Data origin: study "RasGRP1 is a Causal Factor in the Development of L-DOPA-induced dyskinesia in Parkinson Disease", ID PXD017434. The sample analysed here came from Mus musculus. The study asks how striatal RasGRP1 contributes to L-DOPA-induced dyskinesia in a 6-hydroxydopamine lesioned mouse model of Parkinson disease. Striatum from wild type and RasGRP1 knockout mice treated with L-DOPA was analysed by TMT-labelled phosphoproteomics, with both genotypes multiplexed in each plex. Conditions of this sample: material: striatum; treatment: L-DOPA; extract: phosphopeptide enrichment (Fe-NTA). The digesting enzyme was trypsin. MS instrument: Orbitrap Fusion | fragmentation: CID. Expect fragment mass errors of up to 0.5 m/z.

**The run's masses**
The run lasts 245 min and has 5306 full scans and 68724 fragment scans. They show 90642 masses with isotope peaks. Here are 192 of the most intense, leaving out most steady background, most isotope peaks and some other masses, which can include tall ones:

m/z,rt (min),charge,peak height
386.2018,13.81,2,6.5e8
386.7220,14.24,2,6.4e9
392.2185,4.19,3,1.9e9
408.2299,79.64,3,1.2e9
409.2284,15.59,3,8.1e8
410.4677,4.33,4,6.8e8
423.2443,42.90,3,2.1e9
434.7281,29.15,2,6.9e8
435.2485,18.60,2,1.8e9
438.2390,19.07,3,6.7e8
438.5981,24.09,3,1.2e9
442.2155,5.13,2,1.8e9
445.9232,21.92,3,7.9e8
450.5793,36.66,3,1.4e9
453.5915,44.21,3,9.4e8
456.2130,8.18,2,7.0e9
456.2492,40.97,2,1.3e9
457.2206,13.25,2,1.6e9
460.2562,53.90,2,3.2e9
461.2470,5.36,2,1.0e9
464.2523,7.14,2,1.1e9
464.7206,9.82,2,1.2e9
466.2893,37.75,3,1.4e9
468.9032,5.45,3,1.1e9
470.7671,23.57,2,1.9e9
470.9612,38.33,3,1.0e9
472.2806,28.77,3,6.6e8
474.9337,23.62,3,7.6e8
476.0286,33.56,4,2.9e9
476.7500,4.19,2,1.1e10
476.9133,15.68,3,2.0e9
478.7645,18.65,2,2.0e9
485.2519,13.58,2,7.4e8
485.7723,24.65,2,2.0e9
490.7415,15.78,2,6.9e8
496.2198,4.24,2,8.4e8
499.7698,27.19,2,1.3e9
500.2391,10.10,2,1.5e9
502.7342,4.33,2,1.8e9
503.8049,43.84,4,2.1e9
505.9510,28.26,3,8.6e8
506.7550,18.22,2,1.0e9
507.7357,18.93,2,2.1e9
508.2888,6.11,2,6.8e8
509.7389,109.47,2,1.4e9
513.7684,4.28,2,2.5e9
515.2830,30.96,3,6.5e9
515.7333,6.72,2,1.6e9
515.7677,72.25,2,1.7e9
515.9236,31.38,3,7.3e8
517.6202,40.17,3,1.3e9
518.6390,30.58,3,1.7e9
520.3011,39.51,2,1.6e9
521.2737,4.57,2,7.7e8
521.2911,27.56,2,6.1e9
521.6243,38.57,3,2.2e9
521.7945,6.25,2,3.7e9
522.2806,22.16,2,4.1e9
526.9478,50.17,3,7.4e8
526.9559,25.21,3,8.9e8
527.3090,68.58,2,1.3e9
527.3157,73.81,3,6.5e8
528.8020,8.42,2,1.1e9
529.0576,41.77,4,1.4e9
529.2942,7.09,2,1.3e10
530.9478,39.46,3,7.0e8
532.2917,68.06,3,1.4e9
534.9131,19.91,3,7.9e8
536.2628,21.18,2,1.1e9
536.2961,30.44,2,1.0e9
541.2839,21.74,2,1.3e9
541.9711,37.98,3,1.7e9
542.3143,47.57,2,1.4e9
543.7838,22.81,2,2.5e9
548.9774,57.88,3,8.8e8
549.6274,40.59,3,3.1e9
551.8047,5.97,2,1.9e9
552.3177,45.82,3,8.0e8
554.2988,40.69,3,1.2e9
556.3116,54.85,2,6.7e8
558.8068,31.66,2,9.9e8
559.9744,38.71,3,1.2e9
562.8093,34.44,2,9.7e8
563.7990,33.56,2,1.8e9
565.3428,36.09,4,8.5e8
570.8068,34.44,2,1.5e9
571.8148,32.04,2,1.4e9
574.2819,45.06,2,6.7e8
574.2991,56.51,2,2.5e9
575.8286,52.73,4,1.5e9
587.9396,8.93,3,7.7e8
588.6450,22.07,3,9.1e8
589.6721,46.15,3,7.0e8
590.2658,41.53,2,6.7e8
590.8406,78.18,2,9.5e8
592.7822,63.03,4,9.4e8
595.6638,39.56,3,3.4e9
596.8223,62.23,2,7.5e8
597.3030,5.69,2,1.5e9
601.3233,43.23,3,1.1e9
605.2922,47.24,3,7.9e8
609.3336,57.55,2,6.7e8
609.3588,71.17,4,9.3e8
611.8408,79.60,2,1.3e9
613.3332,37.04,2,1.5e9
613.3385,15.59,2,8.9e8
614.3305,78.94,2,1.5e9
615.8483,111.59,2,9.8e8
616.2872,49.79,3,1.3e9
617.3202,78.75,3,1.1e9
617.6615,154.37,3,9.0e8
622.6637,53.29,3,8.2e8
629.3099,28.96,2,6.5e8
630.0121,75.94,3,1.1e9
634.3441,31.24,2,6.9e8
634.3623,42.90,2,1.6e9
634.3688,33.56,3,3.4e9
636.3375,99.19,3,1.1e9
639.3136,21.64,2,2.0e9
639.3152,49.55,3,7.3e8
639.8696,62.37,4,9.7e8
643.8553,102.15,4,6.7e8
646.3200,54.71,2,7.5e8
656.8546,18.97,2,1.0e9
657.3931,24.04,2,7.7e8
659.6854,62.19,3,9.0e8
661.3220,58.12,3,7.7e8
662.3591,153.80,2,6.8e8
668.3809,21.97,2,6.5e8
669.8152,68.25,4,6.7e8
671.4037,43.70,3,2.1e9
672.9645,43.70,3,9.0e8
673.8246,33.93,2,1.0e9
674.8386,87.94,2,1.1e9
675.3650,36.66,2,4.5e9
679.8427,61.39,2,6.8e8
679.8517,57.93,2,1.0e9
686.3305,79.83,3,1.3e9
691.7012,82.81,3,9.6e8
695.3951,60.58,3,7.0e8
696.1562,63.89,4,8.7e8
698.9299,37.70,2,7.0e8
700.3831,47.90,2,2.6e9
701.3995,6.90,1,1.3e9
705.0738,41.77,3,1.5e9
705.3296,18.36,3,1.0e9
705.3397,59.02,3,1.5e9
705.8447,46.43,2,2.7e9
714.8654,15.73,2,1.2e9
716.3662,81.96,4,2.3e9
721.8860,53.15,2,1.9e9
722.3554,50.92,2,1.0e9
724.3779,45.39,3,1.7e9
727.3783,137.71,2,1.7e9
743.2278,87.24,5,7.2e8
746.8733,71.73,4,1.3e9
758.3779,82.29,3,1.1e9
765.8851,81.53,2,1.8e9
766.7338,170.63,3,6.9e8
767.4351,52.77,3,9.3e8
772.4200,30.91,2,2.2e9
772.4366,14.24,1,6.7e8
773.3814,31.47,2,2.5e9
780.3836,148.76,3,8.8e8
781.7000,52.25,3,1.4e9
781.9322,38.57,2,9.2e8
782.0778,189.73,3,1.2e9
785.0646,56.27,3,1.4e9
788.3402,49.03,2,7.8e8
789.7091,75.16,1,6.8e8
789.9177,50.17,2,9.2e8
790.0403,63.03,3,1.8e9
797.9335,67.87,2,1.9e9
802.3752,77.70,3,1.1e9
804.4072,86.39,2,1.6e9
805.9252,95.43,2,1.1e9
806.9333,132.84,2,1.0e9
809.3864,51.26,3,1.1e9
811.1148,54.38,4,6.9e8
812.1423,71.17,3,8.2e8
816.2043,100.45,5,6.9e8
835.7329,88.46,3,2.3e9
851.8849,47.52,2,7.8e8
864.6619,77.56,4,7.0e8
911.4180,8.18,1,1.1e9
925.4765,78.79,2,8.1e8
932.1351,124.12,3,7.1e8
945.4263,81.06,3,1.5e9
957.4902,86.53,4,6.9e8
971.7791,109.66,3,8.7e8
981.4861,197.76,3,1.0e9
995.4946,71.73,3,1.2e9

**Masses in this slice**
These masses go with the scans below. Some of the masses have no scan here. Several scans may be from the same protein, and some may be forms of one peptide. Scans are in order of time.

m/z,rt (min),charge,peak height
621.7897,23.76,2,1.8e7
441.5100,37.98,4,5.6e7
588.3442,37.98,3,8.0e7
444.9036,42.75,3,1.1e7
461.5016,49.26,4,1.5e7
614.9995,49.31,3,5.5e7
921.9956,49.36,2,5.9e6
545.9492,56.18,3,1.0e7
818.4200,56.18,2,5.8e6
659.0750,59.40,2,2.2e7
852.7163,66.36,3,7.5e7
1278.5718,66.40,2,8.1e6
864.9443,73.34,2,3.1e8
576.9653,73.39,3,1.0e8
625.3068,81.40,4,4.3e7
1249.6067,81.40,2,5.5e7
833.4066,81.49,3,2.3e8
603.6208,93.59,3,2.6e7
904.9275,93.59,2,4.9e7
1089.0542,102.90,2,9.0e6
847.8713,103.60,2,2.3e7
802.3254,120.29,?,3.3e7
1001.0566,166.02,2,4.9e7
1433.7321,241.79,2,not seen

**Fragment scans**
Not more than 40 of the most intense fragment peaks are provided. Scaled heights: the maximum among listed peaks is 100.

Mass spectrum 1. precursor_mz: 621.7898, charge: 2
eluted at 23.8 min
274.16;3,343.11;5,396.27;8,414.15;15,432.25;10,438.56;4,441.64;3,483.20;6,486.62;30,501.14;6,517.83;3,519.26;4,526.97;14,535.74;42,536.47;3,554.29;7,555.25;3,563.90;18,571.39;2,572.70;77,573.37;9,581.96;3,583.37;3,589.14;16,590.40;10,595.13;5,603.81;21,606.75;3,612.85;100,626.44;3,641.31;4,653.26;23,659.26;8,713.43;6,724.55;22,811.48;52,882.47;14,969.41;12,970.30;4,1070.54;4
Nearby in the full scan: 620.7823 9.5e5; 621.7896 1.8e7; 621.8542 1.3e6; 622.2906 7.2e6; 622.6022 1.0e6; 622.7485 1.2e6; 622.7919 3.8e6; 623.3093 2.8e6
Peak annotations: 536.47 -> y4 | 724.55 -> y6 | 811.48 -> y7 | 882.47 -> y8 | 432.25 -> b2 | 626.44 -> y6-H3PO4 | 713.43 -> y7-H3PO4 | 414.15 -> b2-H2O | 572.70 -> precursor-H3PO4²⁺ | 612.85 -> precursor-H2O²⁺
Top hit: [+229.1629]-MASSTS[+79.9663]PPR (confidence 50%)
Protein: Isoform 2 of Ubiquitin carboxyl-terminal hydrolase 7 (Usp7, Q6A4J8-2) (or a close relative), if the peptide is right

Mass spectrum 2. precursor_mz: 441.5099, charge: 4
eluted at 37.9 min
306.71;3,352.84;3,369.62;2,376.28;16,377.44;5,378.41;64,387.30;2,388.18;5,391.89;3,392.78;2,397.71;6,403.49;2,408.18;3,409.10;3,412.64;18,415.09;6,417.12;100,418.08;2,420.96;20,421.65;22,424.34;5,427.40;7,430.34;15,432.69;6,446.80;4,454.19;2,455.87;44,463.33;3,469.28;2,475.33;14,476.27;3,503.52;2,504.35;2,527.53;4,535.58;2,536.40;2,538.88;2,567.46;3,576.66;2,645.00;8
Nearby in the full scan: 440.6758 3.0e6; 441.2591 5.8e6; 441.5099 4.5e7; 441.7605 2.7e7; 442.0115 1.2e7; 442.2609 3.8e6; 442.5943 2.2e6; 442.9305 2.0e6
Peak annotations: 376.28 -> y1 | 475.33 -> y2 | 455.87 -> y7²⁺ | 430.34 -> b8³⁺ | 527.53 -> b7-H3PO4²⁺ | 378.41 -> b3-H3PO4²⁺ or y5²⁺ | 417.12 -> precursor-H3PO4⁴⁺ | 377.44 -> y1+i | 476.27 -> y2+i
Top hit: [+229.1629]-VK[+229.1629]S[+79.9663]PGSGHVK[+229.1629] (confidence 85%); alternatively [+229.1629]-VK[+229.1629]SPGS[+79.9663]GHVK[+229.1629] (confidence 15%)
Protein: Tripartite motif-containing protein 2 (Trim2, Q9ESN6)

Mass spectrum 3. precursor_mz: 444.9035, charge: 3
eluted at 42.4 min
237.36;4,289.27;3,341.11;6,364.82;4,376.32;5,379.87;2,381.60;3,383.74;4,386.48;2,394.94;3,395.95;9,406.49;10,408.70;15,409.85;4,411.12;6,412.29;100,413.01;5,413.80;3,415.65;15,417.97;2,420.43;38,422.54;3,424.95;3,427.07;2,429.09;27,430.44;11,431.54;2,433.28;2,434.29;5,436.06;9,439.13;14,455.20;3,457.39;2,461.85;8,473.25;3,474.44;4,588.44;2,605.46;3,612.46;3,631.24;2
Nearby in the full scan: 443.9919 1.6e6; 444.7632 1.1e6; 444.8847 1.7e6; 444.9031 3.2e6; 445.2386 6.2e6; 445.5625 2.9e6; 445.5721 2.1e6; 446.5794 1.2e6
Peak annotations: 376.32 -> y1 | 415.65 -> b5²⁺ | 461.85 -> y6-H2O²⁺ | 406.49 -> b5-H2O²⁺ | 430.44 -> b6-H3PO4²⁺ | 412.29 -> precursor-H3PO4³⁺ | 439.13 -> precursor-H2O³⁺
Top hit: [+229.1629]-YAST[+79.9663]PQK[+229.1629] (confidence 25%); alternatively [+229.1629]-YAS[+79.9663]TPQK[+229.1629] (confidence 15%); alternatively [+229.1629]-Y[+79.9663]ASTPQK[+229.1629] (confidence 5%)
Protein: [Pyruvate dehydrogenase [acetyl-transferring]]-phosphatase 1, mitochondrial (Pdp1, Q3UV70), if the peptide is right

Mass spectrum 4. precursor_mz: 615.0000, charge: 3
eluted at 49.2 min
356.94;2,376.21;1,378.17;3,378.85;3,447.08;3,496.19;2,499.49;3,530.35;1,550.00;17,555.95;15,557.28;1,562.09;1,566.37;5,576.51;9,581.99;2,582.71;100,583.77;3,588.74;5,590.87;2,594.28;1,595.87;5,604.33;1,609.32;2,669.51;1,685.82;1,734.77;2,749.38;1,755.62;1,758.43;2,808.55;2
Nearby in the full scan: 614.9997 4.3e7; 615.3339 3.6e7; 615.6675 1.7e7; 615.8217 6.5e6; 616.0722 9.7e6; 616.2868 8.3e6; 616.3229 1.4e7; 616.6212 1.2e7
Peak annotations: 378.17 -> b3-H3PO4²⁺ | 582.71 -> precursor-H3PO4³⁺
Top hit: [+229.1629]-VK[+229.1629]S[+79.9663]PGS[+79.9663]GHVK[+229.1629] (confidence 90%)
Protein: Tripartite motif-containing protein 2 (Trim2, Q9ESN6)

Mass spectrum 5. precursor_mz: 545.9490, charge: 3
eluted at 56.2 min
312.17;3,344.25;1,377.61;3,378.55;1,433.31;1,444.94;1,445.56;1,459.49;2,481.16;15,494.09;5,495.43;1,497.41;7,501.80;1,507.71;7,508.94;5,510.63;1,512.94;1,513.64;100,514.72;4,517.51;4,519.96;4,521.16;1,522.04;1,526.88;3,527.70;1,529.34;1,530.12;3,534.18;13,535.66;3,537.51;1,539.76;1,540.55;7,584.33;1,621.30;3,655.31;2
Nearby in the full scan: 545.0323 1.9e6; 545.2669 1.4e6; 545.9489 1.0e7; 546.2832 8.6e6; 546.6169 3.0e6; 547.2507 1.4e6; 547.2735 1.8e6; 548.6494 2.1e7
Peak annotations: 534.18 -> y3 | 621.30 -> y4 | 312.17 -> b4-H3PO4²⁺ | 377.61 -> b5-H3PO4²⁺ | 513.64 -> precursor-H3PO4³⁺
Top hit: [+229.1629]-RPAS[+79.9663]MYSTGK[+229.1629] (confidence 85%)
Protein: Tripartite motif-containing protein 2 (Trim2, Q9ESN6)

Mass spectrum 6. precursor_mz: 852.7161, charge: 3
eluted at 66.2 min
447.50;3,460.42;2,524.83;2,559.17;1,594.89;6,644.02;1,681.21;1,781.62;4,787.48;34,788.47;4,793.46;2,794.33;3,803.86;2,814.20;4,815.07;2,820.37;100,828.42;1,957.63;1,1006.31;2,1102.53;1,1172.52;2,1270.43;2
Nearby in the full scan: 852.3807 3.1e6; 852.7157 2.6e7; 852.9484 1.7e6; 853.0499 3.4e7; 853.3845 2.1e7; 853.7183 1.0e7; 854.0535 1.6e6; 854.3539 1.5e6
Peak annotations: 447.50 -> y2 | 524.83 -> y5²⁺ | 794.33 -> y10²⁺ | 1270.43 -> b10 | 594.89 -> y7-H3PO4²⁺ | 1172.52 -> b10-H3PO4 | 1006.31 -> b15-H3PO4²⁺ | 820.37 -> precursor-H3PO4³⁺
Top hit: [+229.1629]-AEEGGES[+79.9663]EGDAS[+79.9663]EK[+229.1629]DAK[+229.1629] (confidence 99%)
Protein: 17S U2 SnRNP complex component HTATSF1 (Htatsf1, Q8BGC0)

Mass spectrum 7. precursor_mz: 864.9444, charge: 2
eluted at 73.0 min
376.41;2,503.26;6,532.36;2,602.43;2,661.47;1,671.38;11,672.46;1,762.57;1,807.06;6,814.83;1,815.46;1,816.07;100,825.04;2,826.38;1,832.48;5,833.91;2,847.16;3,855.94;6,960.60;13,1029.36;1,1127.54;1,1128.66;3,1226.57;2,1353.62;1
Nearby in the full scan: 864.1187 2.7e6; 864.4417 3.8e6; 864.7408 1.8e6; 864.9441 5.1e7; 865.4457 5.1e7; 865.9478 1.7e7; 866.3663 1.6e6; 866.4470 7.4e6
Peak annotations: 376.41 -> y1 | 532.36 -> y3 | 661.47 -> y4 | 762.57 -> y5 | 960.60 -> y7 | 503.26 -> b3 | 602.43 -> b4 | 1353.62 -> b11 | 1128.66 -> y9-H3PO4 | 671.38 -> b5-H3PO4 | 816.07 -> precursor-H3PO4²⁺ | 855.94 -> precursor-H2O²⁺ | 672.46 -> b5-H3PO4+i
Top hit: [+229.1629]-SADVS[+79.9663]PTTEGVK[+229.1629] (confidence 98%)
Protein: Tripartite motif-containing protein 2 (Trim2, Q9ESN6)

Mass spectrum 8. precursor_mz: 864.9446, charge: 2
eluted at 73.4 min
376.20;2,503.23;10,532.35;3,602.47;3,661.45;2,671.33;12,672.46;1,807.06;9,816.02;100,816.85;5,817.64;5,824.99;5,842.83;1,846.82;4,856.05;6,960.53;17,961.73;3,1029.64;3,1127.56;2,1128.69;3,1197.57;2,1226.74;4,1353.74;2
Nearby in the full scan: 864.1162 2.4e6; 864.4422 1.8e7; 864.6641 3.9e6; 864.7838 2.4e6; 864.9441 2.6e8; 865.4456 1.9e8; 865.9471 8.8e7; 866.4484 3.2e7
The same precursor as scan 7 and at about the same time. The peaks in common include scan 7's b3, b4, b11, y1, y3, y4 and y7.
Peak annotations: 376.20 -> y1 | 532.35 -> y3 | 661.45 -> y4 | 960.53 -> y7 | 1127.56 -> y8 | 1226.74 -> y9 | 503.23 -> b3 | 602.47 -> b4 | 1197.57 -> b9 | 1353.74 -> b11 | 1029.64 -> y8-H3PO4 | 1128.69 -> y9-H3PO4 | 671.33 -> b5-H3PO4 | 816.02 -> precursor-H3PO4²⁺ | 856.05 -> precursor-H2O²⁺ | 672.46 -> b5-H3PO4+i | 961.73 -> y7+i
Top hit: [+229.1629]-SADVS[+79.9663]PTTEGVK[+229.1629] (confidence 95%)
Protein: Tripartite motif-containing protein 2 (Trim2, Q9ESN6)

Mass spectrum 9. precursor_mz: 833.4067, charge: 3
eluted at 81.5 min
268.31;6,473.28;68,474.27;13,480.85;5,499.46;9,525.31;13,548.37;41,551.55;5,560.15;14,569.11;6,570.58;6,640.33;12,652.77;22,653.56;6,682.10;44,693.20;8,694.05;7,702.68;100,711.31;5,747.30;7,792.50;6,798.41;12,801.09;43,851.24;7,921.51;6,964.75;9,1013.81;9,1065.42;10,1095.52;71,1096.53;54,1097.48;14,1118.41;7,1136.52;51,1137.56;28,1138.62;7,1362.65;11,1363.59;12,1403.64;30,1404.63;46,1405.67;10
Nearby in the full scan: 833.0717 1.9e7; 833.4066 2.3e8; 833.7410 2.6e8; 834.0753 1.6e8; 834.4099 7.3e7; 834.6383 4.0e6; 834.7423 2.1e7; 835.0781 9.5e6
Peak annotations: 473.28 -> y2 | 640.33 -> y3 | 711.31 -> y4 | 798.41 -> y5 | 1095.52 -> y8 | 548.37 -> y8²⁺ | 1362.65 -> y11 | 682.10 -> y11²⁺ | 747.30 -> b5 | 921.51 -> b7 | 1065.42 -> b9 | 1136.52 -> b10 | 652.77 -> b12²⁺ | 1403.64 -> b13 | 702.68 -> b13²⁺ | 1013.81 -> b19²⁺ | 499.46 -> y8-H3PO4²⁺ | 1118.41 -> b10-H2O | 964.75 -> b19-H3PO4²⁺ | 560.15 -> b10-H2O²⁺ or b10-NH3²⁺ | 693.20 -> b13-H2O²⁺ or y4-H2O | 801.09 -> precursor-H3PO4³⁺ | 474.27 -> y2+i | 1096.53 -> y8+i | 1137.56 -> b10+i | 1363.59 -> y11+i
Top hit: [+229.1629]-AETSESSGSAPAVPEASAS[+79.9663]PK[+229.1629] (confidence 90%); alternatively [+229.1629]-AETSESSGSAPAVPEAS[+79.9663]ASPK[+229.1629] (confidence 5%)
Protein: Methyl-CpG-binding protein 2 (Mecp2, Q9Z2D6)

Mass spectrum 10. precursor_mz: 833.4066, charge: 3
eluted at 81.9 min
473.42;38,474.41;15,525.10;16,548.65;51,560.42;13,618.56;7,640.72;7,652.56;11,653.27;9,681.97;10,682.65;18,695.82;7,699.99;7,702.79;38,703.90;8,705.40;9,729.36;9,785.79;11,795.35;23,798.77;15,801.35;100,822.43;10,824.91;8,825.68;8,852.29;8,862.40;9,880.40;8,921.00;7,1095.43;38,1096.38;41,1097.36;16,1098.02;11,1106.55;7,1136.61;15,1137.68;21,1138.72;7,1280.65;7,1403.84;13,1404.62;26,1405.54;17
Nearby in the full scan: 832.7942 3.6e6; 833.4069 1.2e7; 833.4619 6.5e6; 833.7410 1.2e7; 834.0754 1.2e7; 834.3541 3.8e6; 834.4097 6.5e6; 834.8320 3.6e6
Same precursor as scan 9 and at about the same time. A modification may sit on another residue here, which would move the fragments between the two sites. The peaks in common include that scan's b10, b12²⁺, b13, b13²⁺, y2, y8 and y11²⁺.
Peak annotations: 473.42 -> y2 | 560.42 -> y3 | 1095.43 -> y8 | 681.97 -> y11²⁺ | 618.56 -> b4 | 1136.61 -> b10 | 653.27 -> b12²⁺ | 1403.84 -> b13 | 702.79 -> b13²⁺ | 729.36 -> b5-H2O | 921.00 -> b18-H3PO4²⁺ | 548.65 -> y8²⁺ or y9-H3PO4²⁺ | 474.41 -> y2+i
Top hit: [+229.1629]-AETSESSGSAPAVPEAS[+79.9663]ASPK[+229.1629] (confidence 50%); alternatively [+229.1629]-AETSESSGSAPAVPEASAS[+79.9663]PK[+229.1629] (confidence 35%)
Protein: Methyl-CpG-binding protein 2 (Mecp2, Q9Z2D6)

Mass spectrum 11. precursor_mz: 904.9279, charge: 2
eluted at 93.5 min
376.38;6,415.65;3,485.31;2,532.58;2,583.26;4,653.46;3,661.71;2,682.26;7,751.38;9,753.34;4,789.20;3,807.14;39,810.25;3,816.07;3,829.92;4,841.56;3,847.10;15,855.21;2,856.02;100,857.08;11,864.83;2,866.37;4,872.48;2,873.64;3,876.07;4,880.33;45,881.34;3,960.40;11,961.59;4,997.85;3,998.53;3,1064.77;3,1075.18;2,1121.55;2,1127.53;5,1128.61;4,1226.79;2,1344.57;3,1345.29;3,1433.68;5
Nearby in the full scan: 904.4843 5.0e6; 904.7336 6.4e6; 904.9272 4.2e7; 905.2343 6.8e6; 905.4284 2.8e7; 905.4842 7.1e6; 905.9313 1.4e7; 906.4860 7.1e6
Relative to scan 8, this peptide measures about 79.97 Da heavier. Shared peaks include scan 8's y1, y3, y7, y8 and y9. Moved by the same mass: that scan's b3 to 583.26, b4 to 682.26, b11 to 1433.68.
Peak annotations: 376.38 -> y1 | 532.58 -> y3 | 960.40 -> y7 | 1127.53 -> y8 | 1226.79 -> y9 | 583.26 -> b3 | 682.26 -> b4 | 1433.68 -> b11 | 485.31 -> b3-H3PO4 | 751.38 -> b5-H3PO4 | 856.02 -> precursor-H3PO4²⁺ | 961.59 -> y7+i
Top hit: [+229.1629]-S[+79.9663]ADVS[+79.9663]PTTEGVK[+229.1629] (confidence 95%)
Protein: Tripartite motif-containing protein 2 (Trim2, Q9ESN6)

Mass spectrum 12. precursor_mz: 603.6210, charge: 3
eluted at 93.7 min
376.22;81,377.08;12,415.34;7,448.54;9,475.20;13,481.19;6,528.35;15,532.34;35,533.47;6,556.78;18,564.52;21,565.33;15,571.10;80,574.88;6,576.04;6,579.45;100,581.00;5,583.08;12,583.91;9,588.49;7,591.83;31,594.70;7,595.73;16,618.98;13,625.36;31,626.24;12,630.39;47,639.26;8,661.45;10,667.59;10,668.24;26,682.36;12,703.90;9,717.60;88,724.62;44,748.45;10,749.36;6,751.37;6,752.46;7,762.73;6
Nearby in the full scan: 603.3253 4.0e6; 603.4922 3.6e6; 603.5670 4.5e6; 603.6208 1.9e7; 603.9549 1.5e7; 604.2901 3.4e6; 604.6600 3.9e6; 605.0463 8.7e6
Same neutral mass as scan 11, at another charge and at about the same time. The peaks in common include that scan's b3, b4, y1 and y3.
Peak annotations: 376.22 -> y1 | 532.34 -> y3 | 661.45 -> y4 | 564.52 -> y8²⁺ | 583.08 -> b3 | 682.36 -> b4 | 574.88 -> b8²⁺ | 639.26 -> b9²⁺ | 717.60 -> b11²⁺ | 751.37 -> b5-H3PO4 | 630.39 -> b9-H2O²⁺ | 618.98 -> b10-H3PO4²⁺ | 475.20 -> y2 or b7-H3PO4²⁺ | 668.24 -> b11-H3PO4²⁺ or b10²⁺ | 571.10 -> precursor-H3PO4³⁺ | 377.08 -> y1+i | 533.47 -> y3+i
Top hit: [+229.1629]-S[+79.9663]ADVS[+79.9663]PTTEGVK[+229.1629] (confidence 85%); alternatively [+229.1629]-S[+79.9663]ADVSPT[+79.9663]TEGVK[+229.1629] (confidence 5%)
Protein: Tripartite motif-containing protein 2 (Trim2, Q9ESN6)

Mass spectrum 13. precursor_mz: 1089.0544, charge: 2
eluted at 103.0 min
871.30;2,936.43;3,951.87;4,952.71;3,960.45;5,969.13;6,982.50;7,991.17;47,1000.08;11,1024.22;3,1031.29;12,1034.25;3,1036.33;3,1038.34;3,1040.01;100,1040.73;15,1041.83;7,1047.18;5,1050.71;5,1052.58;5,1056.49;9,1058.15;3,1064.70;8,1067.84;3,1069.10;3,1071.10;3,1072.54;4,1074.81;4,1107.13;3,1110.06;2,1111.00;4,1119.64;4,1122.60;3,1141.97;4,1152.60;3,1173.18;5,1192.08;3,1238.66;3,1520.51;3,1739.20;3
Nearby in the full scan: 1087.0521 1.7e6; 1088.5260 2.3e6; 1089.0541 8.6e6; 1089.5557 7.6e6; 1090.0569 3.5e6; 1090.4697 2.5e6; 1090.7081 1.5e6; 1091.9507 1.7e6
Peak annotations: 1050.71 -> b7 | 1119.64 -> b8-H3PO4 | 1040.01 -> precursor-H3PO4²⁺
Top hit: [+229.1629]-VIRS[+79.9663]ADVS[+79.9663]PTTEGVK[+229.1629] (confidence 40%); alternatively [+229.1629]-VIRSADVS[+79.9663]PTT[+79.9663]EGVK[+229.1629] (confidence 5%); alternatively [+229.1629]-VIRS[+79.9663]ADVSPTT[+79.9663]EGVK[+229.1629] (confidence 5%); alternatively [+229.1629]-VIRSADVS[+79.9663]PT[+79.9663]TEGVK[+229.1629] (confidence 5%)
Protein: Tripartite motif-containing protein 2 (Trim2, Q9ESN6), if the peptide is right

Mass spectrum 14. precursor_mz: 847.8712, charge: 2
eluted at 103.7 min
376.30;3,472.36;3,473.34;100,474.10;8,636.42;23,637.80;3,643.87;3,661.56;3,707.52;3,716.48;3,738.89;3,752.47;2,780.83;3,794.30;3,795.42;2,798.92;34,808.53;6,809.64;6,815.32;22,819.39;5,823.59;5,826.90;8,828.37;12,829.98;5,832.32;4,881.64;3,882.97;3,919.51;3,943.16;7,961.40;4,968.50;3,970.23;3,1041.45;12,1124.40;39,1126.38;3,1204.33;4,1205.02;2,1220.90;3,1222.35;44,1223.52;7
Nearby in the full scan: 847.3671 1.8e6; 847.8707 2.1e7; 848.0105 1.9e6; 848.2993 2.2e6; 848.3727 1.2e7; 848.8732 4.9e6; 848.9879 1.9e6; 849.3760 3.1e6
Peak annotations: 376.30 -> y1 | 473.34 -> y2 | 636.42 -> y3 | 707.52 -> y4 | 794.30 -> y5 | 968.50 -> y7 | 1222.35 -> b11 | 970.23 -> b9-H2O | 961.40 -> b10-H3PO4 | 1041.45 -> b10-H2O | 1124.40 -> b11-H3PO4 | 1204.33 -> b11-H2O | 798.92 -> precursor-H3PO4²⁺ | 1223.52 -> b11+i
Top hit: [+42.0106]-S[+79.9663]DLDSSSSSAYPK[+229.1629] (confidence 99%)
Protein: ATP-dependent 6-phosphofructokinase, platelet type (Pfkp, Q9WUA3)

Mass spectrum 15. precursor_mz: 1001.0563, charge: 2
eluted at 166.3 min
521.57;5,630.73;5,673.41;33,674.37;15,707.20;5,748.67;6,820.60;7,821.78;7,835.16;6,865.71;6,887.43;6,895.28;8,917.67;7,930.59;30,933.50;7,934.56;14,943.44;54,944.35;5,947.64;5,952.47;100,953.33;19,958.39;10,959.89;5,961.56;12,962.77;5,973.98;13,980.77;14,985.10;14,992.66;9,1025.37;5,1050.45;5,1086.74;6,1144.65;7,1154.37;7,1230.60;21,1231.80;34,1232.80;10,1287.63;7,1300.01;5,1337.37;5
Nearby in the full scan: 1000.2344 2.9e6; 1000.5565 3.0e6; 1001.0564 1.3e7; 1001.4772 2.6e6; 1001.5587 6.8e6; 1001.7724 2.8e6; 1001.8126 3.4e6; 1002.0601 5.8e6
Peak annotations: none
Top hit: not identified

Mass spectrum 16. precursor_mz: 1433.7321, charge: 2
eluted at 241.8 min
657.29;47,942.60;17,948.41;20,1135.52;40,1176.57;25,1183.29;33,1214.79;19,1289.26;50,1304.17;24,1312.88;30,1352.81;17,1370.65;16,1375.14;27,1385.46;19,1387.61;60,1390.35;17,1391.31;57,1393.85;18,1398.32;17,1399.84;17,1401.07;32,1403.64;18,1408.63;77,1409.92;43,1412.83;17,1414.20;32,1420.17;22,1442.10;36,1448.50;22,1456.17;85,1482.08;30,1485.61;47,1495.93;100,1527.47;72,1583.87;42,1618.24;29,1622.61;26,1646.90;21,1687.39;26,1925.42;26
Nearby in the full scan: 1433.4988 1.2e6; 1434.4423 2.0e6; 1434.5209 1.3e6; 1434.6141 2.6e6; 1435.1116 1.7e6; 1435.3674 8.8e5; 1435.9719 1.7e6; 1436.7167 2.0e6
Peak annotations: none
Top hit: no peptide assigned

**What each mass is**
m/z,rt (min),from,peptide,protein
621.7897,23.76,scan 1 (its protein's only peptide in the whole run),[+229.1629]-MASSTS[+79.9663]PPR (only a guess),"Usp7 (or a close relative), if the peptide is right (rests on one peptide)"
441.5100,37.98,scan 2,[+229.1629]-VK[+229.1629]S[+79.9663]PGSGHVK[+229.1629] (site uncertain),Trim2
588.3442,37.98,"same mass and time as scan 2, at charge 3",[+229.1629]-VK[+229.1629]S[+79.9663]PGSGHVK[+229.1629] (site uncertain),Trim2
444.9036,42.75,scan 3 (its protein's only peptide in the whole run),[+229.1629]-YAST[+79.9663]PQK[+229.1629] (only a guess),"Pdp1, if the peptide is right (rests on one peptide)"
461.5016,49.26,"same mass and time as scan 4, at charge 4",[+229.1629]-VK[+229.1629]S[+79.9663]PGS[+79.9663]GHVK[+229.1629],Trim2
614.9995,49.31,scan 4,[+229.1629]-VK[+229.1629]S[+79.9663]PGS[+79.9663]GHVK[+229.1629],Trim2
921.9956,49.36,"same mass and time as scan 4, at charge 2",[+229.1629]-VK[+229.1629]S[+79.9663]PGS[+79.9663]GHVK[+229.1629],Trim2
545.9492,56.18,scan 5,[+229.1629]-RPAS[+79.9663]MYSTGK[+229.1629],Trim2
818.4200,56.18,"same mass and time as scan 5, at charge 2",[+229.1629]-RPAS[+79.9663]MYSTGK[+229.1629],Trim2
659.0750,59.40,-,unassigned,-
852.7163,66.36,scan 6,[+229.1629]-AEEGGES[+79.9663]EGDAS[+79.9663]EK[+229.1629]DAK[+229.1629],Htatsf1
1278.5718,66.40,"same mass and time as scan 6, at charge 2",[+229.1629]-AEEGGES[+79.9663]EGDAS[+79.9663]EK[+229.1629]DAK[+229.1629],Htatsf1
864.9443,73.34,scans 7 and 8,[+229.1629]-SADVS[+79.9663]PTTEGVK[+229.1629],Trim2
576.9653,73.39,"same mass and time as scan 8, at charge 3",[+229.1629]-SADVS[+79.9663]PTTEGVK[+229.1629],Trim2
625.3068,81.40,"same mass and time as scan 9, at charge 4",[+229.1629]-AETSESSGSAPAVPEASAS[+79.9663]PK[+229.1629] (site uncertain),Mecp2
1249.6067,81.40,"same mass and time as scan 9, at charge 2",[+229.1629]-AETSESSGSAPAVPEASAS[+79.9663]PK[+229.1629] (site uncertain),Mecp2
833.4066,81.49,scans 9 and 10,[+229.1629]-AETSESSGSAPAVPEASAS[+79.9663]PK[+229.1629] (site uncertain),Mecp2
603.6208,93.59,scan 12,[+229.1629]-S[+79.9663]ADVS[+79.9663]PTTEGVK[+229.1629] (site uncertain),Trim2
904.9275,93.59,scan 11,[+229.1629]-S[+79.9663]ADVS[+79.9663]PTTEGVK[+229.1629],Trim2
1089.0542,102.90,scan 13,[+229.1629]-VIRS[+79.9663]ADVS[+79.9663]PTTEGVK[+229.1629] (only a guess),"Trim2, if the peptide is right"
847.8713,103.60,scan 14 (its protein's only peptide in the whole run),[+42.0106]-S[+79.9663]DLDSSSSSAYPK[+229.1629],Pfkp (rests on one peptide)
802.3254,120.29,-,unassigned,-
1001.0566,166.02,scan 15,unassigned,-
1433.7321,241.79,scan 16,unassigned,-

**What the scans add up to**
- Scans 2, 4, 5, 7, 8, 11 and 12: 3 peptides of Tripartite motif-containing protein 2 (Trim2, Q9ESN6). These scans cover residues 424-435, 438-447 and 453-462 of its 744 residues. Scan 13 may belong here too.